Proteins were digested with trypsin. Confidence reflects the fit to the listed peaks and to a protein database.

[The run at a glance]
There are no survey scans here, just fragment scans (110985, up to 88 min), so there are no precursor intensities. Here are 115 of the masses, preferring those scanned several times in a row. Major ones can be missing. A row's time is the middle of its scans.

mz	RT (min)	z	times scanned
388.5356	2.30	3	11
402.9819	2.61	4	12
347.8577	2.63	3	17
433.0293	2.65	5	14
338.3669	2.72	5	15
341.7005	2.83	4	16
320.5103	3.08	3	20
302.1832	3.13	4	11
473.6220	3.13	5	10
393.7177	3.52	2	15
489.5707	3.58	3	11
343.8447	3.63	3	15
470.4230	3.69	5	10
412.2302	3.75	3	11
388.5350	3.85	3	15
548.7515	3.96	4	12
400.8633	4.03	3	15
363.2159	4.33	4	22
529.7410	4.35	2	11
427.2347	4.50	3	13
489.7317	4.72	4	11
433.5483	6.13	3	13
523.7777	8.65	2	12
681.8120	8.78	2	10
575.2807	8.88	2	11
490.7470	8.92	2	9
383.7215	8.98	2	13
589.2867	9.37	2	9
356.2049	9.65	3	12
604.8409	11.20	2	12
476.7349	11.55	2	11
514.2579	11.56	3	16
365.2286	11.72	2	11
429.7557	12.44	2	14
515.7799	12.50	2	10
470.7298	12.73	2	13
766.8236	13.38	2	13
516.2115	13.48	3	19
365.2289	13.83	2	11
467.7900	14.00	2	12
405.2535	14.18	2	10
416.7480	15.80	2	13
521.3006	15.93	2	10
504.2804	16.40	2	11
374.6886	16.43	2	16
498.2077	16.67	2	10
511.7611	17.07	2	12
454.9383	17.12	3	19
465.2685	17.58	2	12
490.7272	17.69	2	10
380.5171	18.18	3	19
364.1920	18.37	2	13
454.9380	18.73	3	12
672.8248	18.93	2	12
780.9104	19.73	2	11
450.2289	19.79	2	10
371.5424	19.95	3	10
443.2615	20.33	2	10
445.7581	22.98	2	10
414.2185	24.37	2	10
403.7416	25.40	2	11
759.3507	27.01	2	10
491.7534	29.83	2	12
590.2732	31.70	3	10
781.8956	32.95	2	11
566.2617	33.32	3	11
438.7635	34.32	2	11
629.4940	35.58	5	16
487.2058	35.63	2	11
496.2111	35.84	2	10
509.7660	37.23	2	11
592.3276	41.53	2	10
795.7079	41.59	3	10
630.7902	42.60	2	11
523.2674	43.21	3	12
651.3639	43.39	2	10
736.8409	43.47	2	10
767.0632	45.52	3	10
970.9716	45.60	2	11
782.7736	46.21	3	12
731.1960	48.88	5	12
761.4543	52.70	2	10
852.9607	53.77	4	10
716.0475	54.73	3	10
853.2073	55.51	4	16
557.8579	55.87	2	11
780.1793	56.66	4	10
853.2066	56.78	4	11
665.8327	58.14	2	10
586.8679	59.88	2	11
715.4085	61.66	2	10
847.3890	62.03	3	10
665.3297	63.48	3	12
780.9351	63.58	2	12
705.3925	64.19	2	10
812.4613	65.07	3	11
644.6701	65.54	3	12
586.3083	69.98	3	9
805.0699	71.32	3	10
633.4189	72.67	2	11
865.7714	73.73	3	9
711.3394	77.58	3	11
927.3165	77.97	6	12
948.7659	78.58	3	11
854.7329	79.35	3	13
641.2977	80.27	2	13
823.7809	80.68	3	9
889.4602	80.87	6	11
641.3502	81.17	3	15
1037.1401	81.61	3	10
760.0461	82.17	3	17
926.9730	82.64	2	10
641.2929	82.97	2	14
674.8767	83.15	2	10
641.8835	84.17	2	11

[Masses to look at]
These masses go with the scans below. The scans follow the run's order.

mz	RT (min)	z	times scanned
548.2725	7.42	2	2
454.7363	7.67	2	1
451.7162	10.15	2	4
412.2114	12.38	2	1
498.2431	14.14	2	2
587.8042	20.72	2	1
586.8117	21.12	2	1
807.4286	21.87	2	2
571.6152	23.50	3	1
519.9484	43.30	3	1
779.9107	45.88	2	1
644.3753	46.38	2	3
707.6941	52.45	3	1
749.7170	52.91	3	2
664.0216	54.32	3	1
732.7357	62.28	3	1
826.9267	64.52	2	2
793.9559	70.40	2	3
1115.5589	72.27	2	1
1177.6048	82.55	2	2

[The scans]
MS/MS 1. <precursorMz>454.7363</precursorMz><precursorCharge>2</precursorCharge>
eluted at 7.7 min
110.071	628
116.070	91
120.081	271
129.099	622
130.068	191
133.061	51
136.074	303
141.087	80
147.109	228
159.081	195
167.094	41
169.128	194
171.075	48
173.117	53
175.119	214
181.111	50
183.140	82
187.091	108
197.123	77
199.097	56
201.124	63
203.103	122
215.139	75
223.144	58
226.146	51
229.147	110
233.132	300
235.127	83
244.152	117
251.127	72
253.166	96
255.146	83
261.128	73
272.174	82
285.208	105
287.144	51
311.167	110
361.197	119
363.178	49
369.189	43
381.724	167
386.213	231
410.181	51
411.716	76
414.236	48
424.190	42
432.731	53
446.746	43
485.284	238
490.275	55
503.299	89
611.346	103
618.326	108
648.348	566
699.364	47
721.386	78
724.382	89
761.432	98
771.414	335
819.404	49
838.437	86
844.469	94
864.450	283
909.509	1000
Fragment matches:
  175.12 y1 +R
  272.17 y2 +P
  386.21 y3 +N
  485.28 y4 +V
  648.35 y5 +Y
  761.43 y6 +L
  261.13 b2 +M[Oxidation]L
  424.19 b3 +Y
  255.15 y2-NH3
  369.19 y3-NH3
  233.13 a2
  136.07 imm Y
Best candidate: M[Oxidation]LYVNPR
P(correct): 0.99
Competing matches: none in contention

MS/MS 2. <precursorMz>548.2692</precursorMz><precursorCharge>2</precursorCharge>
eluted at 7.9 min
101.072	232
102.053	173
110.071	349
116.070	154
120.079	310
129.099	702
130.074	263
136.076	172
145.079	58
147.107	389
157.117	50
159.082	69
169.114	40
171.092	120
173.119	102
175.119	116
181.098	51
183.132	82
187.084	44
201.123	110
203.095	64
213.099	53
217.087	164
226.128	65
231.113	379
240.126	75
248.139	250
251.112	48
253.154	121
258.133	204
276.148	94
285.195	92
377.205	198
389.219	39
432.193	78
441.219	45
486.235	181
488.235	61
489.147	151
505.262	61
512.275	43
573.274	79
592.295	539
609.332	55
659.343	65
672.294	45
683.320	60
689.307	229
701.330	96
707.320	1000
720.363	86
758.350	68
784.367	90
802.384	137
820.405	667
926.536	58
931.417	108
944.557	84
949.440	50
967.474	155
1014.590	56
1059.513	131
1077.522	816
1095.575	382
Fragment matches:
  377.21 y3 +TEK
  505.26 y4 +Q
  592.30 y5 +S
  707.32 y6 +D
  820.41 y7 +L
  967.47 y8 +F
  389.22 b3 +QFL
  488.24 y4-NH3
  689.31 y6-H2O
  486.24 b4-H2O
  701.33 b6-H2O
  931.42 b8-H2O
  101.07 a1
  248.14 a2
  120.08 imm F
Best candidate: QFLDSQTEK
P(correct): 0.99
Competing matches: none in contention

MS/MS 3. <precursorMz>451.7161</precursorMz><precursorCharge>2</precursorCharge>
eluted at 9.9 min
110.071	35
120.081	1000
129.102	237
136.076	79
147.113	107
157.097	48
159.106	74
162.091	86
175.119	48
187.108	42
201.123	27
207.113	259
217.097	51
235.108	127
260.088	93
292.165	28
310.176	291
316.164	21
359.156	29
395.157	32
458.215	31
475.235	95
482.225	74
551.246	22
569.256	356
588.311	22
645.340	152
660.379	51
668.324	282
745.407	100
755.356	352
Fragment matches:
  147.11 y1 +K
  310.18 y2 +Y
  482.23 y4 +GD
  569.26 y5 +S
  668.32 y6 +V
  755.36 y7 +S
  235.11 b2 +FS
  129.10 y1-H2O
  292.17 y2-H2O
  551.25 y5-H2O
  217.10 b2-H2O
  316.16 b3-H2O
  207.11 a2
  187.11 internal SV
  260.09 internal SGD
  359.16 internal VSGD
  120.08 imm F
  136.08 imm Y
Best candidate: FSVSGDYK
P(correct): 0.99
Competing matches: none in contention

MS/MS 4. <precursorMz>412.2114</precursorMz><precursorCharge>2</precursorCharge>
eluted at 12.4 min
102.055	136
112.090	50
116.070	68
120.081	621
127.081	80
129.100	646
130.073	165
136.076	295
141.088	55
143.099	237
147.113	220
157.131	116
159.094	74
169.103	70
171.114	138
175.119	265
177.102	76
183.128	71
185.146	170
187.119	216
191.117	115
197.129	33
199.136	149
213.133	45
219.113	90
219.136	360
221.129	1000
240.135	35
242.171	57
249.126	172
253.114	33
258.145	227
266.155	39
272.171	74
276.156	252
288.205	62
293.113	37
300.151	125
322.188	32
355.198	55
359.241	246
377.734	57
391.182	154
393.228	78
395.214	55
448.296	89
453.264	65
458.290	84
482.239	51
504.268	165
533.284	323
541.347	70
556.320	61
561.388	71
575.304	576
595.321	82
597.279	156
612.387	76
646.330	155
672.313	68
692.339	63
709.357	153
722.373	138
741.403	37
Fragment matches:
  147.11 y1 +K
  276.16 y2 +E
  504.27 y4 +DI
  575.30 y5 +A
  722.37 y6 +F
  249.13 b2 +TF
  258.15 y2-H2O
  221.13 a2
  102.06 imm E
  120.08 imm F
Best candidate: TFADIEK
P(correct): 0.90
Competing matches: none in contention

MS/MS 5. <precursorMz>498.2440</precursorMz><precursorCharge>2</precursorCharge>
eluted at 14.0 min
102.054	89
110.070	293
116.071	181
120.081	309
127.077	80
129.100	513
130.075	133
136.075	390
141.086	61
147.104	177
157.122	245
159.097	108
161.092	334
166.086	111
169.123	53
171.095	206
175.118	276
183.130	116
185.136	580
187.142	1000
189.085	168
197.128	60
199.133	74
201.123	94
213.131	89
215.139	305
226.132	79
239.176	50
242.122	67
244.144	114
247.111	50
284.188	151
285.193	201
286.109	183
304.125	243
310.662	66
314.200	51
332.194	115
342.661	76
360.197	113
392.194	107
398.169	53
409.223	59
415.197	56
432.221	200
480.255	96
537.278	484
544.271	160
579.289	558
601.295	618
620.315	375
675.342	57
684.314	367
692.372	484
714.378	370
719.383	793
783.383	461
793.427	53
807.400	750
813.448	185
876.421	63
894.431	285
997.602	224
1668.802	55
Fragment matches:
  175.12 y1 +R
  432.22 y3 +QE
  579.29 y4 +F
  692.37 y5 +L
  807.40 y6 +D
  894.43 y7 +S
  189.09 b2 +TS
  415.20 y3-NH3
  675.34 y5-NH3
  876.42 y7-H2O
  161.09 a2
  102.05 imm E
  120.08 imm F
Best candidate: TSDLFQER
P(correct): 0.99
Competing matches: none in contention

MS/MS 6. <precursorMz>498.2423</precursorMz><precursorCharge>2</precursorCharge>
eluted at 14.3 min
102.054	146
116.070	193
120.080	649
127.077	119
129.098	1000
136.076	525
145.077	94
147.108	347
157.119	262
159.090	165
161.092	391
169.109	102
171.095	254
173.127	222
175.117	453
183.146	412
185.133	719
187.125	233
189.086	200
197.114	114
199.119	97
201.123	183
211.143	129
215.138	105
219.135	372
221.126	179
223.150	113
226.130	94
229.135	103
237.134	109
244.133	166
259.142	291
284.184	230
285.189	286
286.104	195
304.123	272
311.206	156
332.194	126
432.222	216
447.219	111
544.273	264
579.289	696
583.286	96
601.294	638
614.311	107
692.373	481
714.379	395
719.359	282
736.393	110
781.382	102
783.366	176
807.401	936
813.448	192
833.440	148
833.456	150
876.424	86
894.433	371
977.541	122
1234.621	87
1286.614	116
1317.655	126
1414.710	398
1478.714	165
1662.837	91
The same precursor as scan 5 and at about the same time. The peaks in common include scan 5's b2, y1, y3, y4, y5, y6 and y7.
Fragment matches:
  175.12 y1 +R
  432.22 y3 +QE
  579.29 y4 +F
  692.37 y5 +L
  807.40 y6 +D
  894.43 y7 +S
  189.09 b2 +TS
  876.42 y7-H2O
  286.10 b3-H2O
  161.09 a2
  102.05 imm E
  120.08 imm F
Best candidate: TSDLFQER
P(correct): 0.99
Competing matches: none in contention

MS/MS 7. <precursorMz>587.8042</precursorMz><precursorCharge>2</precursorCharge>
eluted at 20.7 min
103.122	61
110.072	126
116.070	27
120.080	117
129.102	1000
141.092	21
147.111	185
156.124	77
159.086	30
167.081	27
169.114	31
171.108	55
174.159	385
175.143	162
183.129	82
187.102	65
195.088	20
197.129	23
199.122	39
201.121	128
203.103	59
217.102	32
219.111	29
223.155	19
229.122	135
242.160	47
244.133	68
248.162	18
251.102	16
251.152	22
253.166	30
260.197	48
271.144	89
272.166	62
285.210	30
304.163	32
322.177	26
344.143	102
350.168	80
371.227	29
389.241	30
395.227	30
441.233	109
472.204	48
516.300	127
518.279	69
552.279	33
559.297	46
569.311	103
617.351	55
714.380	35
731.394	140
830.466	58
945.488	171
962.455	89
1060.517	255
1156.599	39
Fragment matches:
  147.11 y1 +K
  260.20 y2 +I
  389.24 y3 +E
  518.28 y4 +E
  617.35 y5 +V
  731.39 y6 +N
  830.47 y7 +V
  945.49 y8 +D
  1060.52 y9 +D
  229.12 b2 +ID
  344.14 b3 +D
  129.10 y1-H2O
  371.23 y3-H2O
  714.38 y6-NH3
  201.12 a2
  472.20 internal NVEE
Best candidate: IDDVNVEEIK via the M+1 peak
P(correct): 0.99
Competing matches: none in contention

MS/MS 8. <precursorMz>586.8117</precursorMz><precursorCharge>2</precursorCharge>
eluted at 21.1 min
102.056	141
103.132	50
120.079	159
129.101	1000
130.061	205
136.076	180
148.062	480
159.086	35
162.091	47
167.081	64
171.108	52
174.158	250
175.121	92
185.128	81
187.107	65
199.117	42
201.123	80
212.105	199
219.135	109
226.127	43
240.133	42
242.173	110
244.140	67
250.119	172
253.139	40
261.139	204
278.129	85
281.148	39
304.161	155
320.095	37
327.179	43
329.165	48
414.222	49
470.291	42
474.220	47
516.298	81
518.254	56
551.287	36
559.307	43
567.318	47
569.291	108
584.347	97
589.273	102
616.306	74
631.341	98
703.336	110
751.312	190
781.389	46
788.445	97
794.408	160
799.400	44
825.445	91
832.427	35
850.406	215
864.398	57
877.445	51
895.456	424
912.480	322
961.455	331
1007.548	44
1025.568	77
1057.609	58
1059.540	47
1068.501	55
Fragment matches:
  148.06 y1 +E
  589.27 y6
  703.34 y7 +N
  1059.54 y10 +KLD
  470.29 b4
  584.35 b5 +N
  825.45 b8 +PSG
  912.48 b9 +S
  1025.57 b10 +L
  474.22 y5-H2O
  567.32 b5-NH3
  895.46 b9-NH3
  1007.55 b10-H2O
  102.06 imm E
Best candidate: IKLDNPSGSLE
P(correct): 0.99
Competing matches: none in contention

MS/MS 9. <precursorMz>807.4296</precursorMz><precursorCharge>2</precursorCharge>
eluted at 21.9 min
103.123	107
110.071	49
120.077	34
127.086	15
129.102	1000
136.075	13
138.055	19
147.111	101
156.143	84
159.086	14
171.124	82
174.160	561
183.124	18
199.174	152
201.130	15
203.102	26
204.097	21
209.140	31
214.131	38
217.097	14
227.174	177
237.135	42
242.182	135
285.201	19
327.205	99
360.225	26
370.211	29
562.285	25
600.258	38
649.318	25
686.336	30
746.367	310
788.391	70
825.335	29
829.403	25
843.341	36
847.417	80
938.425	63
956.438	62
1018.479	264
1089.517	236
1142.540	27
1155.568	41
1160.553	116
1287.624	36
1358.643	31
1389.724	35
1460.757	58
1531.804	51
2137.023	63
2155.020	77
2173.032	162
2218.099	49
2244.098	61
Fragment matches:
  147.11 y1 +K
  360.23 y3 +NV
  562.29 y5 +SD
  649.32 y6 +S
  746.37 y7 +P
  847.42 y8 +T
  1018.48 y10 +GN
  1089.52 y11 +A
  1160.55 y12 +A
  227.17 b2 +LL
  129.10 y1-H2O
  829.40 y8-H2O
  1142.54 y12-H2O
  370.21 internal LNAA
  600.26 internal PSSDNV
Best candidate: LLLNAAGNTPSSDNVK
P(correct): 0.99
Competing matches: none in contention

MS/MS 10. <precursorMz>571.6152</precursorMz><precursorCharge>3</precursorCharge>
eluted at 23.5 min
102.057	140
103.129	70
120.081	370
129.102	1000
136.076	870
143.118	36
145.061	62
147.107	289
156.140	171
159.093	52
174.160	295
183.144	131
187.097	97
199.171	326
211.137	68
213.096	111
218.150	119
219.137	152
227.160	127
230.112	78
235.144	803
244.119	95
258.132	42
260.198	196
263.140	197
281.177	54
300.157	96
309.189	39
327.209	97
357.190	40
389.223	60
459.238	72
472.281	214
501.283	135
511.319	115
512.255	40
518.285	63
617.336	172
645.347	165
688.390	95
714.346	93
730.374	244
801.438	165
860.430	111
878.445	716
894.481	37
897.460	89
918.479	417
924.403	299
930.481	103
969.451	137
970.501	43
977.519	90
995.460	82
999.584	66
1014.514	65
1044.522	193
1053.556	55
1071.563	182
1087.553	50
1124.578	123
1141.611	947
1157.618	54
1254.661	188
Fragment matches:
  645.35 y5
  801.44 y7 +GV
  930.48 y8 +E
  1044.52 y9 +N
  1157.62 y10 +L
  1254.66 y11 +P
  145.06 b2 +SG
  102.06 imm E
  120.08 imm F
Best candidate: SGENAPLNEGVSVHFR
P(correct): 0.90
Competing matches: none in contention

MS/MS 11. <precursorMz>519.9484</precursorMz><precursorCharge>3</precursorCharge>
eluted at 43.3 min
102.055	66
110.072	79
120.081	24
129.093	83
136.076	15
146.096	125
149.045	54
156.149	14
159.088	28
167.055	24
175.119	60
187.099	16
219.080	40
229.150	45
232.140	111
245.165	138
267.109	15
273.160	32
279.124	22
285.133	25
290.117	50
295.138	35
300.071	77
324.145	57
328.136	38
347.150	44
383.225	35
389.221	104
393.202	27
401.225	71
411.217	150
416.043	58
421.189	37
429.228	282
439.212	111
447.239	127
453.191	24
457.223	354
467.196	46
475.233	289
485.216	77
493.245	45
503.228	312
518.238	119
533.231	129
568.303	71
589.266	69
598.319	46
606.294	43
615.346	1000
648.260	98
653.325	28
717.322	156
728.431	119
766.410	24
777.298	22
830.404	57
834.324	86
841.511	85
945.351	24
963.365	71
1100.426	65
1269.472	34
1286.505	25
Fragment matches:
  175.12 y1 +R
  615.35 y5
  728.43 y6 +L
  841.51 y7 +L
  219.08 b2 +M[Oxidation]A
  290.12 b3 +A
  589.27 b6 +VEA
  717.32 b7 +Q
  830.40 b8 +L
  598.32 y5-NH3
  653.33 b7-CH4SO
  766.41 b8-CH4SO
  102.06 imm E
Best candidate: M[Oxidation]AAVEAQLLPETLR
P(correct): 0.99
Competing matches: none in contention

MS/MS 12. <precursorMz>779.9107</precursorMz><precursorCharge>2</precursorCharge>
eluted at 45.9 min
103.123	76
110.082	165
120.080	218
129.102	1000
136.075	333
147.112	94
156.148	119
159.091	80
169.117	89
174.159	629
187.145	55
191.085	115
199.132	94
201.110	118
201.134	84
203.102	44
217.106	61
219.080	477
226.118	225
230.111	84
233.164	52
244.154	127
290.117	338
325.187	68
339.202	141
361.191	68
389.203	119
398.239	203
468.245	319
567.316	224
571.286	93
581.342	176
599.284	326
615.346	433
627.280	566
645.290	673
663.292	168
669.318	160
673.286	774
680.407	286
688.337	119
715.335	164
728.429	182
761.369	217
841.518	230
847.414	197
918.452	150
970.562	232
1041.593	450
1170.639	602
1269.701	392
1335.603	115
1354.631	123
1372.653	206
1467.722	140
Against scan 11, the neutral mass is about 0.98 Da heavier. Shared peaks include scan 11's b2, b3, y5, y6 and y7.
Fragment matches:
  615.35 y5
  728.43 y6 +L
  841.52 y7 +L
  970.56 y8 +Q[Deamidated]
  1041.59 y9 +A
  1170.64 y10 +E
  1269.70 y11 +V
  219.08 b2 +M[Oxidation]A
  290.12 b3 +A
  226.12 b3-CH4SO
  325.19 b4-CH4SO
  191.09 a2
Best candidate: M[Oxidation]AAVEAQ[Deamidated]LLPETLR
P(correct): 0.99
Competing matches: none in contention

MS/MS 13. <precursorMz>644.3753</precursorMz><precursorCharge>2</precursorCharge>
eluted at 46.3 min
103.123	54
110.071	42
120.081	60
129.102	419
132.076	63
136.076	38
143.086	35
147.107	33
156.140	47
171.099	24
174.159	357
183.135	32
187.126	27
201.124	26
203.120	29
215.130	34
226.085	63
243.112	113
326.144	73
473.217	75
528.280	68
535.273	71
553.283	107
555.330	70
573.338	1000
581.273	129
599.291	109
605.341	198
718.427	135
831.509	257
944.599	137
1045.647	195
Fragment matches:
  605.34 y5
  718.43 y6 +L
  831.51 y7 +I
  944.60 y8 +I
  1045.65 y9 +T
  243.11 b2 +NQ
  226.09 b2-NH3
  326.14 b3-H2O
  136.08 imm Y
Best candidate: NQTIILPIYGR
P(correct): 0.99
Competing matches: none in contention

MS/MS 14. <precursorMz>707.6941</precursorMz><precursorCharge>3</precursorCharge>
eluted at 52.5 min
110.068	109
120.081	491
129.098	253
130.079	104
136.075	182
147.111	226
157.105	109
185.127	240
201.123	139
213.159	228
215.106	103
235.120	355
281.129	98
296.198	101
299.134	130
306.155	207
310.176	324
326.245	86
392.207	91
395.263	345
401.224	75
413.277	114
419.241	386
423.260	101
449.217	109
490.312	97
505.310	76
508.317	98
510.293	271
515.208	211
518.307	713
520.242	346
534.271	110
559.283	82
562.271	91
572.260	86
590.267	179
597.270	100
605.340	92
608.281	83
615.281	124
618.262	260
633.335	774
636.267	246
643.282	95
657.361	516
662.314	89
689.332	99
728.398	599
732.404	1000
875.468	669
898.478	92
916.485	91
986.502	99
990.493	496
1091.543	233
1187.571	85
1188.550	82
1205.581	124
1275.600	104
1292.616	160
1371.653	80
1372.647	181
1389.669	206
Fragment matches:
  147.11 y1 +K
  310.18 y2 +Y
  423.26 y3 +L
  510.29 y4 +S
  657.36 y5 +F
  728.40 y6 +A
  875.47 y7 +F
  990.49 y8 +D
  1091.54 y9 +T
  1205.58 y10 +N
  1292.62 y11 +S
  1389.67 y12 +P
  449.22 b4
  633.34 b6 +AI
  732.40 b7 +V
  916.49 b9 +PS
  1187.57 y10-H2O
  1188.55 y10-NH3
  1275.60 y11-NH3
  1371.65 y12-H2O
  1372.65 y12-NH3
  898.48 b9-H2O
  605.34 a6
  185.13 internal AI
  201.12 internal SL
  213.16 internal IV
  235.12 internal PH
  299.13 internal PSN
  306.16 internal PHA
  419.24 internal PHAI
  515.21 internal PSNTD
  518.31 internal PHAIV
  120.08 imm F
  136.08 imm Y
Best candidate: VDPHAIVPSNTDFAFSLYK
P(correct): 0.99
Competing matches: none in contention

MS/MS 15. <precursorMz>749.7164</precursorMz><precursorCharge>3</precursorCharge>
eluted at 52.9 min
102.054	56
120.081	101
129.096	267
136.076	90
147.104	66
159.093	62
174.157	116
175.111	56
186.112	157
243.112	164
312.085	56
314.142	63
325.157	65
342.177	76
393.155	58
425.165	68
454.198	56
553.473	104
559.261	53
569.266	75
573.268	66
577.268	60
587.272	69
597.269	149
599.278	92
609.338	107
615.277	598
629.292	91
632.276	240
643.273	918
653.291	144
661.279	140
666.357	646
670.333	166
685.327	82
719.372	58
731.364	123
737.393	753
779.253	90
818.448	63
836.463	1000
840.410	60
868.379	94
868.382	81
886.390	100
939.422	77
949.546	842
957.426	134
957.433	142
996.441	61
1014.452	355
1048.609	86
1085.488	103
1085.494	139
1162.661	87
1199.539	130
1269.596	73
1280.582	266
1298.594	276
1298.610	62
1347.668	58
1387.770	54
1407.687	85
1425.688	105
Fragment matches:
  609.34 y5
  666.36 y6 +G
  737.39 y7 +A
  836.46 y8 +V
  949.55 y9 +I
  1048.61 y10 +V
  1162.66 y11 +N
  243.11 b2 +QN
  342.18 b3 +V
  599.28 b5 +EQ
  886.39 b8 +ASE
  957.43 b9 +A
  1014.45 b10 +G
  1085.49 b11 +A
  1199.54 b12 +N
  1298.59 b13 +V
  818.45 y8-H2O
  454.20 b4-NH3
  653.29 b6-NH3
  868.38 b8-H2O
  939.42 b9-H2O
  996.44 b10-H2O
  1280.58 b13-H2O
  102.05 imm E
  120.08 imm F
Best candidate: QNVEQASEAGANVIVAGTSVFR
P(correct): 0.99
Competing matches: none in contention

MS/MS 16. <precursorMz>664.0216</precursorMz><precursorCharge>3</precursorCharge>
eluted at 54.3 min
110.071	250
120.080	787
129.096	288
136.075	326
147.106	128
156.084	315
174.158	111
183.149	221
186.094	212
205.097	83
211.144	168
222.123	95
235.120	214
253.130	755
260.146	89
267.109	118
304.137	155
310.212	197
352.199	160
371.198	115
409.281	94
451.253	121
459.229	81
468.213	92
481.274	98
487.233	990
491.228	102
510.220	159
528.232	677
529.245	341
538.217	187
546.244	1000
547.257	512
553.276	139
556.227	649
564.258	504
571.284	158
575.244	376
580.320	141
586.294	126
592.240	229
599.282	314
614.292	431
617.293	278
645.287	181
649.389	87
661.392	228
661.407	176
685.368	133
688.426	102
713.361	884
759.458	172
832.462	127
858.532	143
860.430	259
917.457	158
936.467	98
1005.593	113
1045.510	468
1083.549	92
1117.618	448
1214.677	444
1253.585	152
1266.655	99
Fragment matches:
  253.13 y2 +PH
  352.20 y3 +V
  661.41 y6 +PIV
  832.46 y8 +GN
  267.11 b2 +HE
  614.29 b5 +IAY
  713.36 b6 +V
  860.43 b7 +F
  917.46 b8 +G
  459.23 b8++
  1045.51 b9 +Q
  235.12 y2-H2O
  571.28 b10-NH3++
  586.29 a5
  685.37 a6
  310.21 internal PIV
  409.28 internal PIVV
  110.07 imm H
  120.08 imm F
  136.08 imm Y
Best candidate: HEIAYVFGQIGNPIVVPH
P(correct): 0.99
Competing matches: none in contention

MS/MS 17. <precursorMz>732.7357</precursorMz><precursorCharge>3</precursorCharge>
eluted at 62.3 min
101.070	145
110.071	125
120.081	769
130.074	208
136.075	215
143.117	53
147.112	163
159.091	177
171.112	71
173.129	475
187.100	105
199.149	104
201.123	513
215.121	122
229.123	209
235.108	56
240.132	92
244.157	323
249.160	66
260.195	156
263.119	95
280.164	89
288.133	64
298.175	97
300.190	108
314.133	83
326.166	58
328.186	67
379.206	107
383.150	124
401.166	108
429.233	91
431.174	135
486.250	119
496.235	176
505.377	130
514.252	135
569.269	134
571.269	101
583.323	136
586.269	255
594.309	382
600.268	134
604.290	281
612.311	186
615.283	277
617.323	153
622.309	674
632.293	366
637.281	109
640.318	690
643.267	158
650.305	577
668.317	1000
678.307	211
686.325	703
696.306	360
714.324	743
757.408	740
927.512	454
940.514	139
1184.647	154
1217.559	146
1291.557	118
Fragment matches:
  147.11 y1 +K
  757.41 y7
  379.21 y7++
  927.51 y9 +GI
  1184.65 y12 +GTV
  201.12 b2 +TV
  300.19 b3 +V
  429.23 b4 +E
  173.13 a2
  159.09 imm W
Best candidate: TVVEPVTWVGTVGIPTDSIPK via the M+1 peak
P(correct): 0.80
Competing matches: none in contention

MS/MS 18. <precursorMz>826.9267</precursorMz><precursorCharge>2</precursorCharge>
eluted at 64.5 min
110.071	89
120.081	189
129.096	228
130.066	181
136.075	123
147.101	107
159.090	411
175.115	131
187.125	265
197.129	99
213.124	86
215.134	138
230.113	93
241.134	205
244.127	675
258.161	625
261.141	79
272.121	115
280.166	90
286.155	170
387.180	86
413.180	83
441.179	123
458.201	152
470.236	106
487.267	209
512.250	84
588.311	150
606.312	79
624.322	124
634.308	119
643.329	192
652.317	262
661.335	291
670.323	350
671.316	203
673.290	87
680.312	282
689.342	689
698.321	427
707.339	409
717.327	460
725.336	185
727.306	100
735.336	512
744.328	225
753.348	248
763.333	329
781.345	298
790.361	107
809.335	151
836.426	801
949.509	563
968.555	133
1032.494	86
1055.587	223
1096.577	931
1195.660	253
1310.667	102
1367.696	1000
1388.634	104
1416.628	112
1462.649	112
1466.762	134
Fragment matches:
  487.27 y4
  588.31 y5 +T
  836.43 y7 +FT
  949.51 y8 +I
  1096.58 y9 +F
  1310.67 y11 +DV
  1367.70 y12 +G
  1466.76 y13 +V
  286.16 b2 +WV
  458.20 b4 +GD
  470.24 y4-NH3
  258.16 a2
  120.08 imm F
  159.09 imm W
Best candidate: WVGDVFIFTTPTNR
P(correct): 0.99
Competing matches: none in contention

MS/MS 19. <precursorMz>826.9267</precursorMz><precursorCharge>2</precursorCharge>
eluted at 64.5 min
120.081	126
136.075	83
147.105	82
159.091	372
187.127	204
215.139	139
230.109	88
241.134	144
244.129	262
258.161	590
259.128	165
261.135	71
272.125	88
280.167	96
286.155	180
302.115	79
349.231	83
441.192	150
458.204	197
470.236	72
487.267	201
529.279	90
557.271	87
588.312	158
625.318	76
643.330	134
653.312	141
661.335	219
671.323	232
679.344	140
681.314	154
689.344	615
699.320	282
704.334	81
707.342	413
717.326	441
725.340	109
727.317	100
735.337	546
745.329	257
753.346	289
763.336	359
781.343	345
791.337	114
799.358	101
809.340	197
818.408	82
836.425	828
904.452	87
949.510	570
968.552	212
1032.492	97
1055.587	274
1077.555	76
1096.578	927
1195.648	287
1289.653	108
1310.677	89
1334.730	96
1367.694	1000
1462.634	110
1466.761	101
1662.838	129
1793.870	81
The same precursor as scan 18 and at about the same time. Shared peaks include that scan's y4, y5, y7, y8, y9, y11, y12 and y13.
Fragment matches:
  487.27 y4
  588.31 y5 +T
  836.43 y7 +FT
  949.51 y8 +I
  1096.58 y9 +F
  1195.65 y10 +V
  1310.68 y11 +D
  1367.69 y12 +G
  1466.76 y13 +V
  286.16 b2 +WV
  458.20 b4 +GD
  557.27 b5 +V
  704.33 b6 +F
  470.24 y4-NH3
  258.16 a2
  529.28 a5
  818.41 precursor-NH3++
  272.13 internal VGD
  120.08 imm F
  159.09 imm W
Best candidate: WVGDVFIFTTPTNR
P(correct): 0.99
Competing matches: none in contention

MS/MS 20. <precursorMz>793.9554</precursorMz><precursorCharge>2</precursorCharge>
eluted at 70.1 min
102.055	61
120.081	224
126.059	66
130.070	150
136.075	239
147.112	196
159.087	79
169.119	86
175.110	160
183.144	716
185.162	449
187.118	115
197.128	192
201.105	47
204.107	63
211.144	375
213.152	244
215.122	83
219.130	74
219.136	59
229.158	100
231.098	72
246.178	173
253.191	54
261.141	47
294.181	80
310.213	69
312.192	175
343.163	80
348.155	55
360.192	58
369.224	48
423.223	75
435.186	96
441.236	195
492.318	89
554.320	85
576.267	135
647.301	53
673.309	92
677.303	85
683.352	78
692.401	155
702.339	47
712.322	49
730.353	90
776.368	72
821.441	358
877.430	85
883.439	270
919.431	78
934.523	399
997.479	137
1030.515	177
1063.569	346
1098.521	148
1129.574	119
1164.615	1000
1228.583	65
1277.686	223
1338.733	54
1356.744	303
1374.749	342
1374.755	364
Fragment matches:
  147.11 y1 +K
  246.18 y2 +V
  492.32 y4 +FV
  692.40 y6 +AE
  821.44 y7 +E
  934.52 y8 +I
  1063.57 y9 +E
  1164.62 y10 +T
  1374.75 y12 +PL
  310.21 b3 +IVP
  229.16 y2-NH3
  1356.74 y12-H2O
  185.16 a2
  197.13 internal VP
  211.14 internal PL
  231.10 internal TE
  294.18 internal PLT-H2O
  312.19 internal PLT
  348.16 internal AEF
  441.24 internal PLTE
  554.32 internal PLTEI
  102.06 imm E
  120.08 imm F
Best candidate: IVPLTEIEAEFVVK
P(correct): 0.99
Competing matches: none in contention

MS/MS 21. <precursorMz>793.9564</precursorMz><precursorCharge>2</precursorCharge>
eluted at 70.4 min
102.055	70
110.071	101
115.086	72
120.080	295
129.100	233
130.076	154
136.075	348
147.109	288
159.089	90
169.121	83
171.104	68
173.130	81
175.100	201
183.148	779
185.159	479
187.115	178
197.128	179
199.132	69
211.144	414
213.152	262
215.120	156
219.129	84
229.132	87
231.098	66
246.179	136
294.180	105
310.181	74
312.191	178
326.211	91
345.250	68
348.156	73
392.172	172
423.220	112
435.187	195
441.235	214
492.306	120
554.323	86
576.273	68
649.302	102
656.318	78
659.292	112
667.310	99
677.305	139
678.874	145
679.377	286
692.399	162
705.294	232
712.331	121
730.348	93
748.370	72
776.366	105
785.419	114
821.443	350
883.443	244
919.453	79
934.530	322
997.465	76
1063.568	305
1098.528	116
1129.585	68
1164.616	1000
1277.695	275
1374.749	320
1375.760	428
Same precursor as scan 20 and at about the same time. Recurring here: that scan's y2, y6, y7, y8, y9, y10 and y12.
Fragment matches:
  246.18 y2 +VK
  345.25 y3 +V
  692.40 y6 +AEF
  821.44 y7 +E
  934.53 y8 +I
  1063.57 y9 +E
  1164.62 y10 +T
  1277.70 y11 +L
  1374.75 y12 +P
  678.87 y12-H2O++
  294.18 internal PLT-H2O
  312.19 internal PLT
  348.16 internal AEF
  441.24 internal PLTE
  554.32 internal PLTEI
  102.06 imm E
  120.08 imm F
  1375.76 y12 iso1
Best candidate: IVPLTEIEAEFVVK
P(correct): 0.99
Competing matches: none in contention

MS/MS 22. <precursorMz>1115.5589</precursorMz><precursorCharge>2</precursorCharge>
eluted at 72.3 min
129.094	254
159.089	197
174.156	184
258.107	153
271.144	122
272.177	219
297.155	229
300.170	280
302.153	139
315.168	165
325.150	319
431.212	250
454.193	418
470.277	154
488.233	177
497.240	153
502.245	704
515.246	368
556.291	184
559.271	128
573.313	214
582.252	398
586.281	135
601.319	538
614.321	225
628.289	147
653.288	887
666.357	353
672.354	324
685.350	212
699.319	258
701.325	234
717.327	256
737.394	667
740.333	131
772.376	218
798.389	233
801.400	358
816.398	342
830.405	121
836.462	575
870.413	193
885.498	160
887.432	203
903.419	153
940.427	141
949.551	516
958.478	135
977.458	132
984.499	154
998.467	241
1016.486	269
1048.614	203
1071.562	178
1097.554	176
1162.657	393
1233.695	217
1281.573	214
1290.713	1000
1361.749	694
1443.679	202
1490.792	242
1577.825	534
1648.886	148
Relative to scan 15, this peptide measures about 17.02 Da lighter. Recurring here: scan 15's y6, y7, y8, y9, y10 and y11. Shifted by that mass: that scan's b3 to 325.15, b5 to 582.25, b13 to 1281.57.
Fragment matches:
  666.36 y6
  737.39 y7 +A
  836.46 y8 +V
  949.55 y9 +I
  1048.61 y10 +V
  1162.66 y11 +N
  1233.70 y12 +A
  1290.71 y13 +G
  1361.75 y14 +A
  1490.79 y15 +E
  1577.83 y16 +S
  325.15 b3 +[Gln->pyro-Glu]-QNV
  454.19 b4 +E
  582.25 b5 +Q
  653.29 b6 +A
  1281.57 b13
  297.16 a3
  258.11 internal EQ
Best candidate: [Gln->pyro-Glu]-QNVEQASEAGANVIVAGTSVFR
P(correct): 0.99
Competing matches: none in contention

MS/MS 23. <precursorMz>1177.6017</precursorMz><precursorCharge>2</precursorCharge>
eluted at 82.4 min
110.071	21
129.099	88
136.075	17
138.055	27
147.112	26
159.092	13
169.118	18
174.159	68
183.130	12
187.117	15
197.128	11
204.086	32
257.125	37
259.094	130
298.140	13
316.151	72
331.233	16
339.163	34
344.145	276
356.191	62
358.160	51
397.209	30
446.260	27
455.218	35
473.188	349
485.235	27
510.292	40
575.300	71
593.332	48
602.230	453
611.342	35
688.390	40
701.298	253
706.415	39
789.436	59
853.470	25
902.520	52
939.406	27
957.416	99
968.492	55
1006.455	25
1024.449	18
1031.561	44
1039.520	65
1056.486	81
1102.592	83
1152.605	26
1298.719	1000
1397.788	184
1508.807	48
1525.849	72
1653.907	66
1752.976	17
Fragment matches:
  147.11 y1 +K
  331.23 y3 +AL
  446.26 y4 +D
  575.30 y5 +E
  688.39 y6 +I
  789.44 y7 +T
  902.52 y8 +L
  1031.56 y9 +E
  1102.59 y10 +A
  1298.72 y12 +PV
  1397.79 y13 +V
  1525.85 y14 +Q
  1653.91 y15 +Q
  1752.98 y16 +V
  344.15 b3 +[Acetyl]-SDV
  473.19 b4 +E
  602.23 b5 +E
  701.30 b6 +V
  957.42 b8 +QQ
  1056.49 b9 +V
  1508.81 y14-NH3
  939.41 b8-H2O
  316.15 a3
  197.13 internal VP
  257.13 internal QQ
  259.09 internal EE
  356.19 internal VQQ
  358.16 internal VEE
  397.21 internal PVAE
  485.24 internal EVQQ
  510.29 internal PVAEL
  611.34 internal PVAELT
Best candidate: [Acetyl]-SDVEEVQQVPVAELTIEDALK
P(correct): 0.99
Competing matches: none in contention

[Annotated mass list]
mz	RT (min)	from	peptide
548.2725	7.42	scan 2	QFLDSQTEK
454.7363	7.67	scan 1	M[Oxidation]LYVNPR
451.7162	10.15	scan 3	FSVSGDYK
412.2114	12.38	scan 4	TFADIEK
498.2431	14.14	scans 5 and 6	TSDLFQER
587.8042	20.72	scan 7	IDDVNVEEIK via the M+1 peak
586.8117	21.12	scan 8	IKLDNPSGSLE
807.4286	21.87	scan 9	LLLNAAGNTPSSDNVK
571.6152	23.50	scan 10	SGENAPLNEGVSVHFR
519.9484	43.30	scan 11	M[Oxidation]AAVEAQLLPETLR
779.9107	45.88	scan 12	M[Oxidation]AAVEAQ[Deamidated]LLPETLR
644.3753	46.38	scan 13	NQTIILPIYGR
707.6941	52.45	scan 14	VDPHAIVPSNTDFAFSLYK
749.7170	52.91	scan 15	QNVEQASEAGANVIVAGTSVFR
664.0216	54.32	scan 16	HEIAYVFGQIGNPIVVPH
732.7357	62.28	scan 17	TVVEPVTWVGTVGIPTDSIPK via the M+1 peak (uncertain)
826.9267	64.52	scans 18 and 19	WVGDVFIFTTPTNR
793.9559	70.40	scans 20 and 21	IVPLTEIEAEFVVK
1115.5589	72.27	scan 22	[Gln->pyro-Glu]-QNVEQASEAGANVIVAGTSVFR
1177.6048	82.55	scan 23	[Acetyl]-SDVEEVQQVPVAELTIEDALK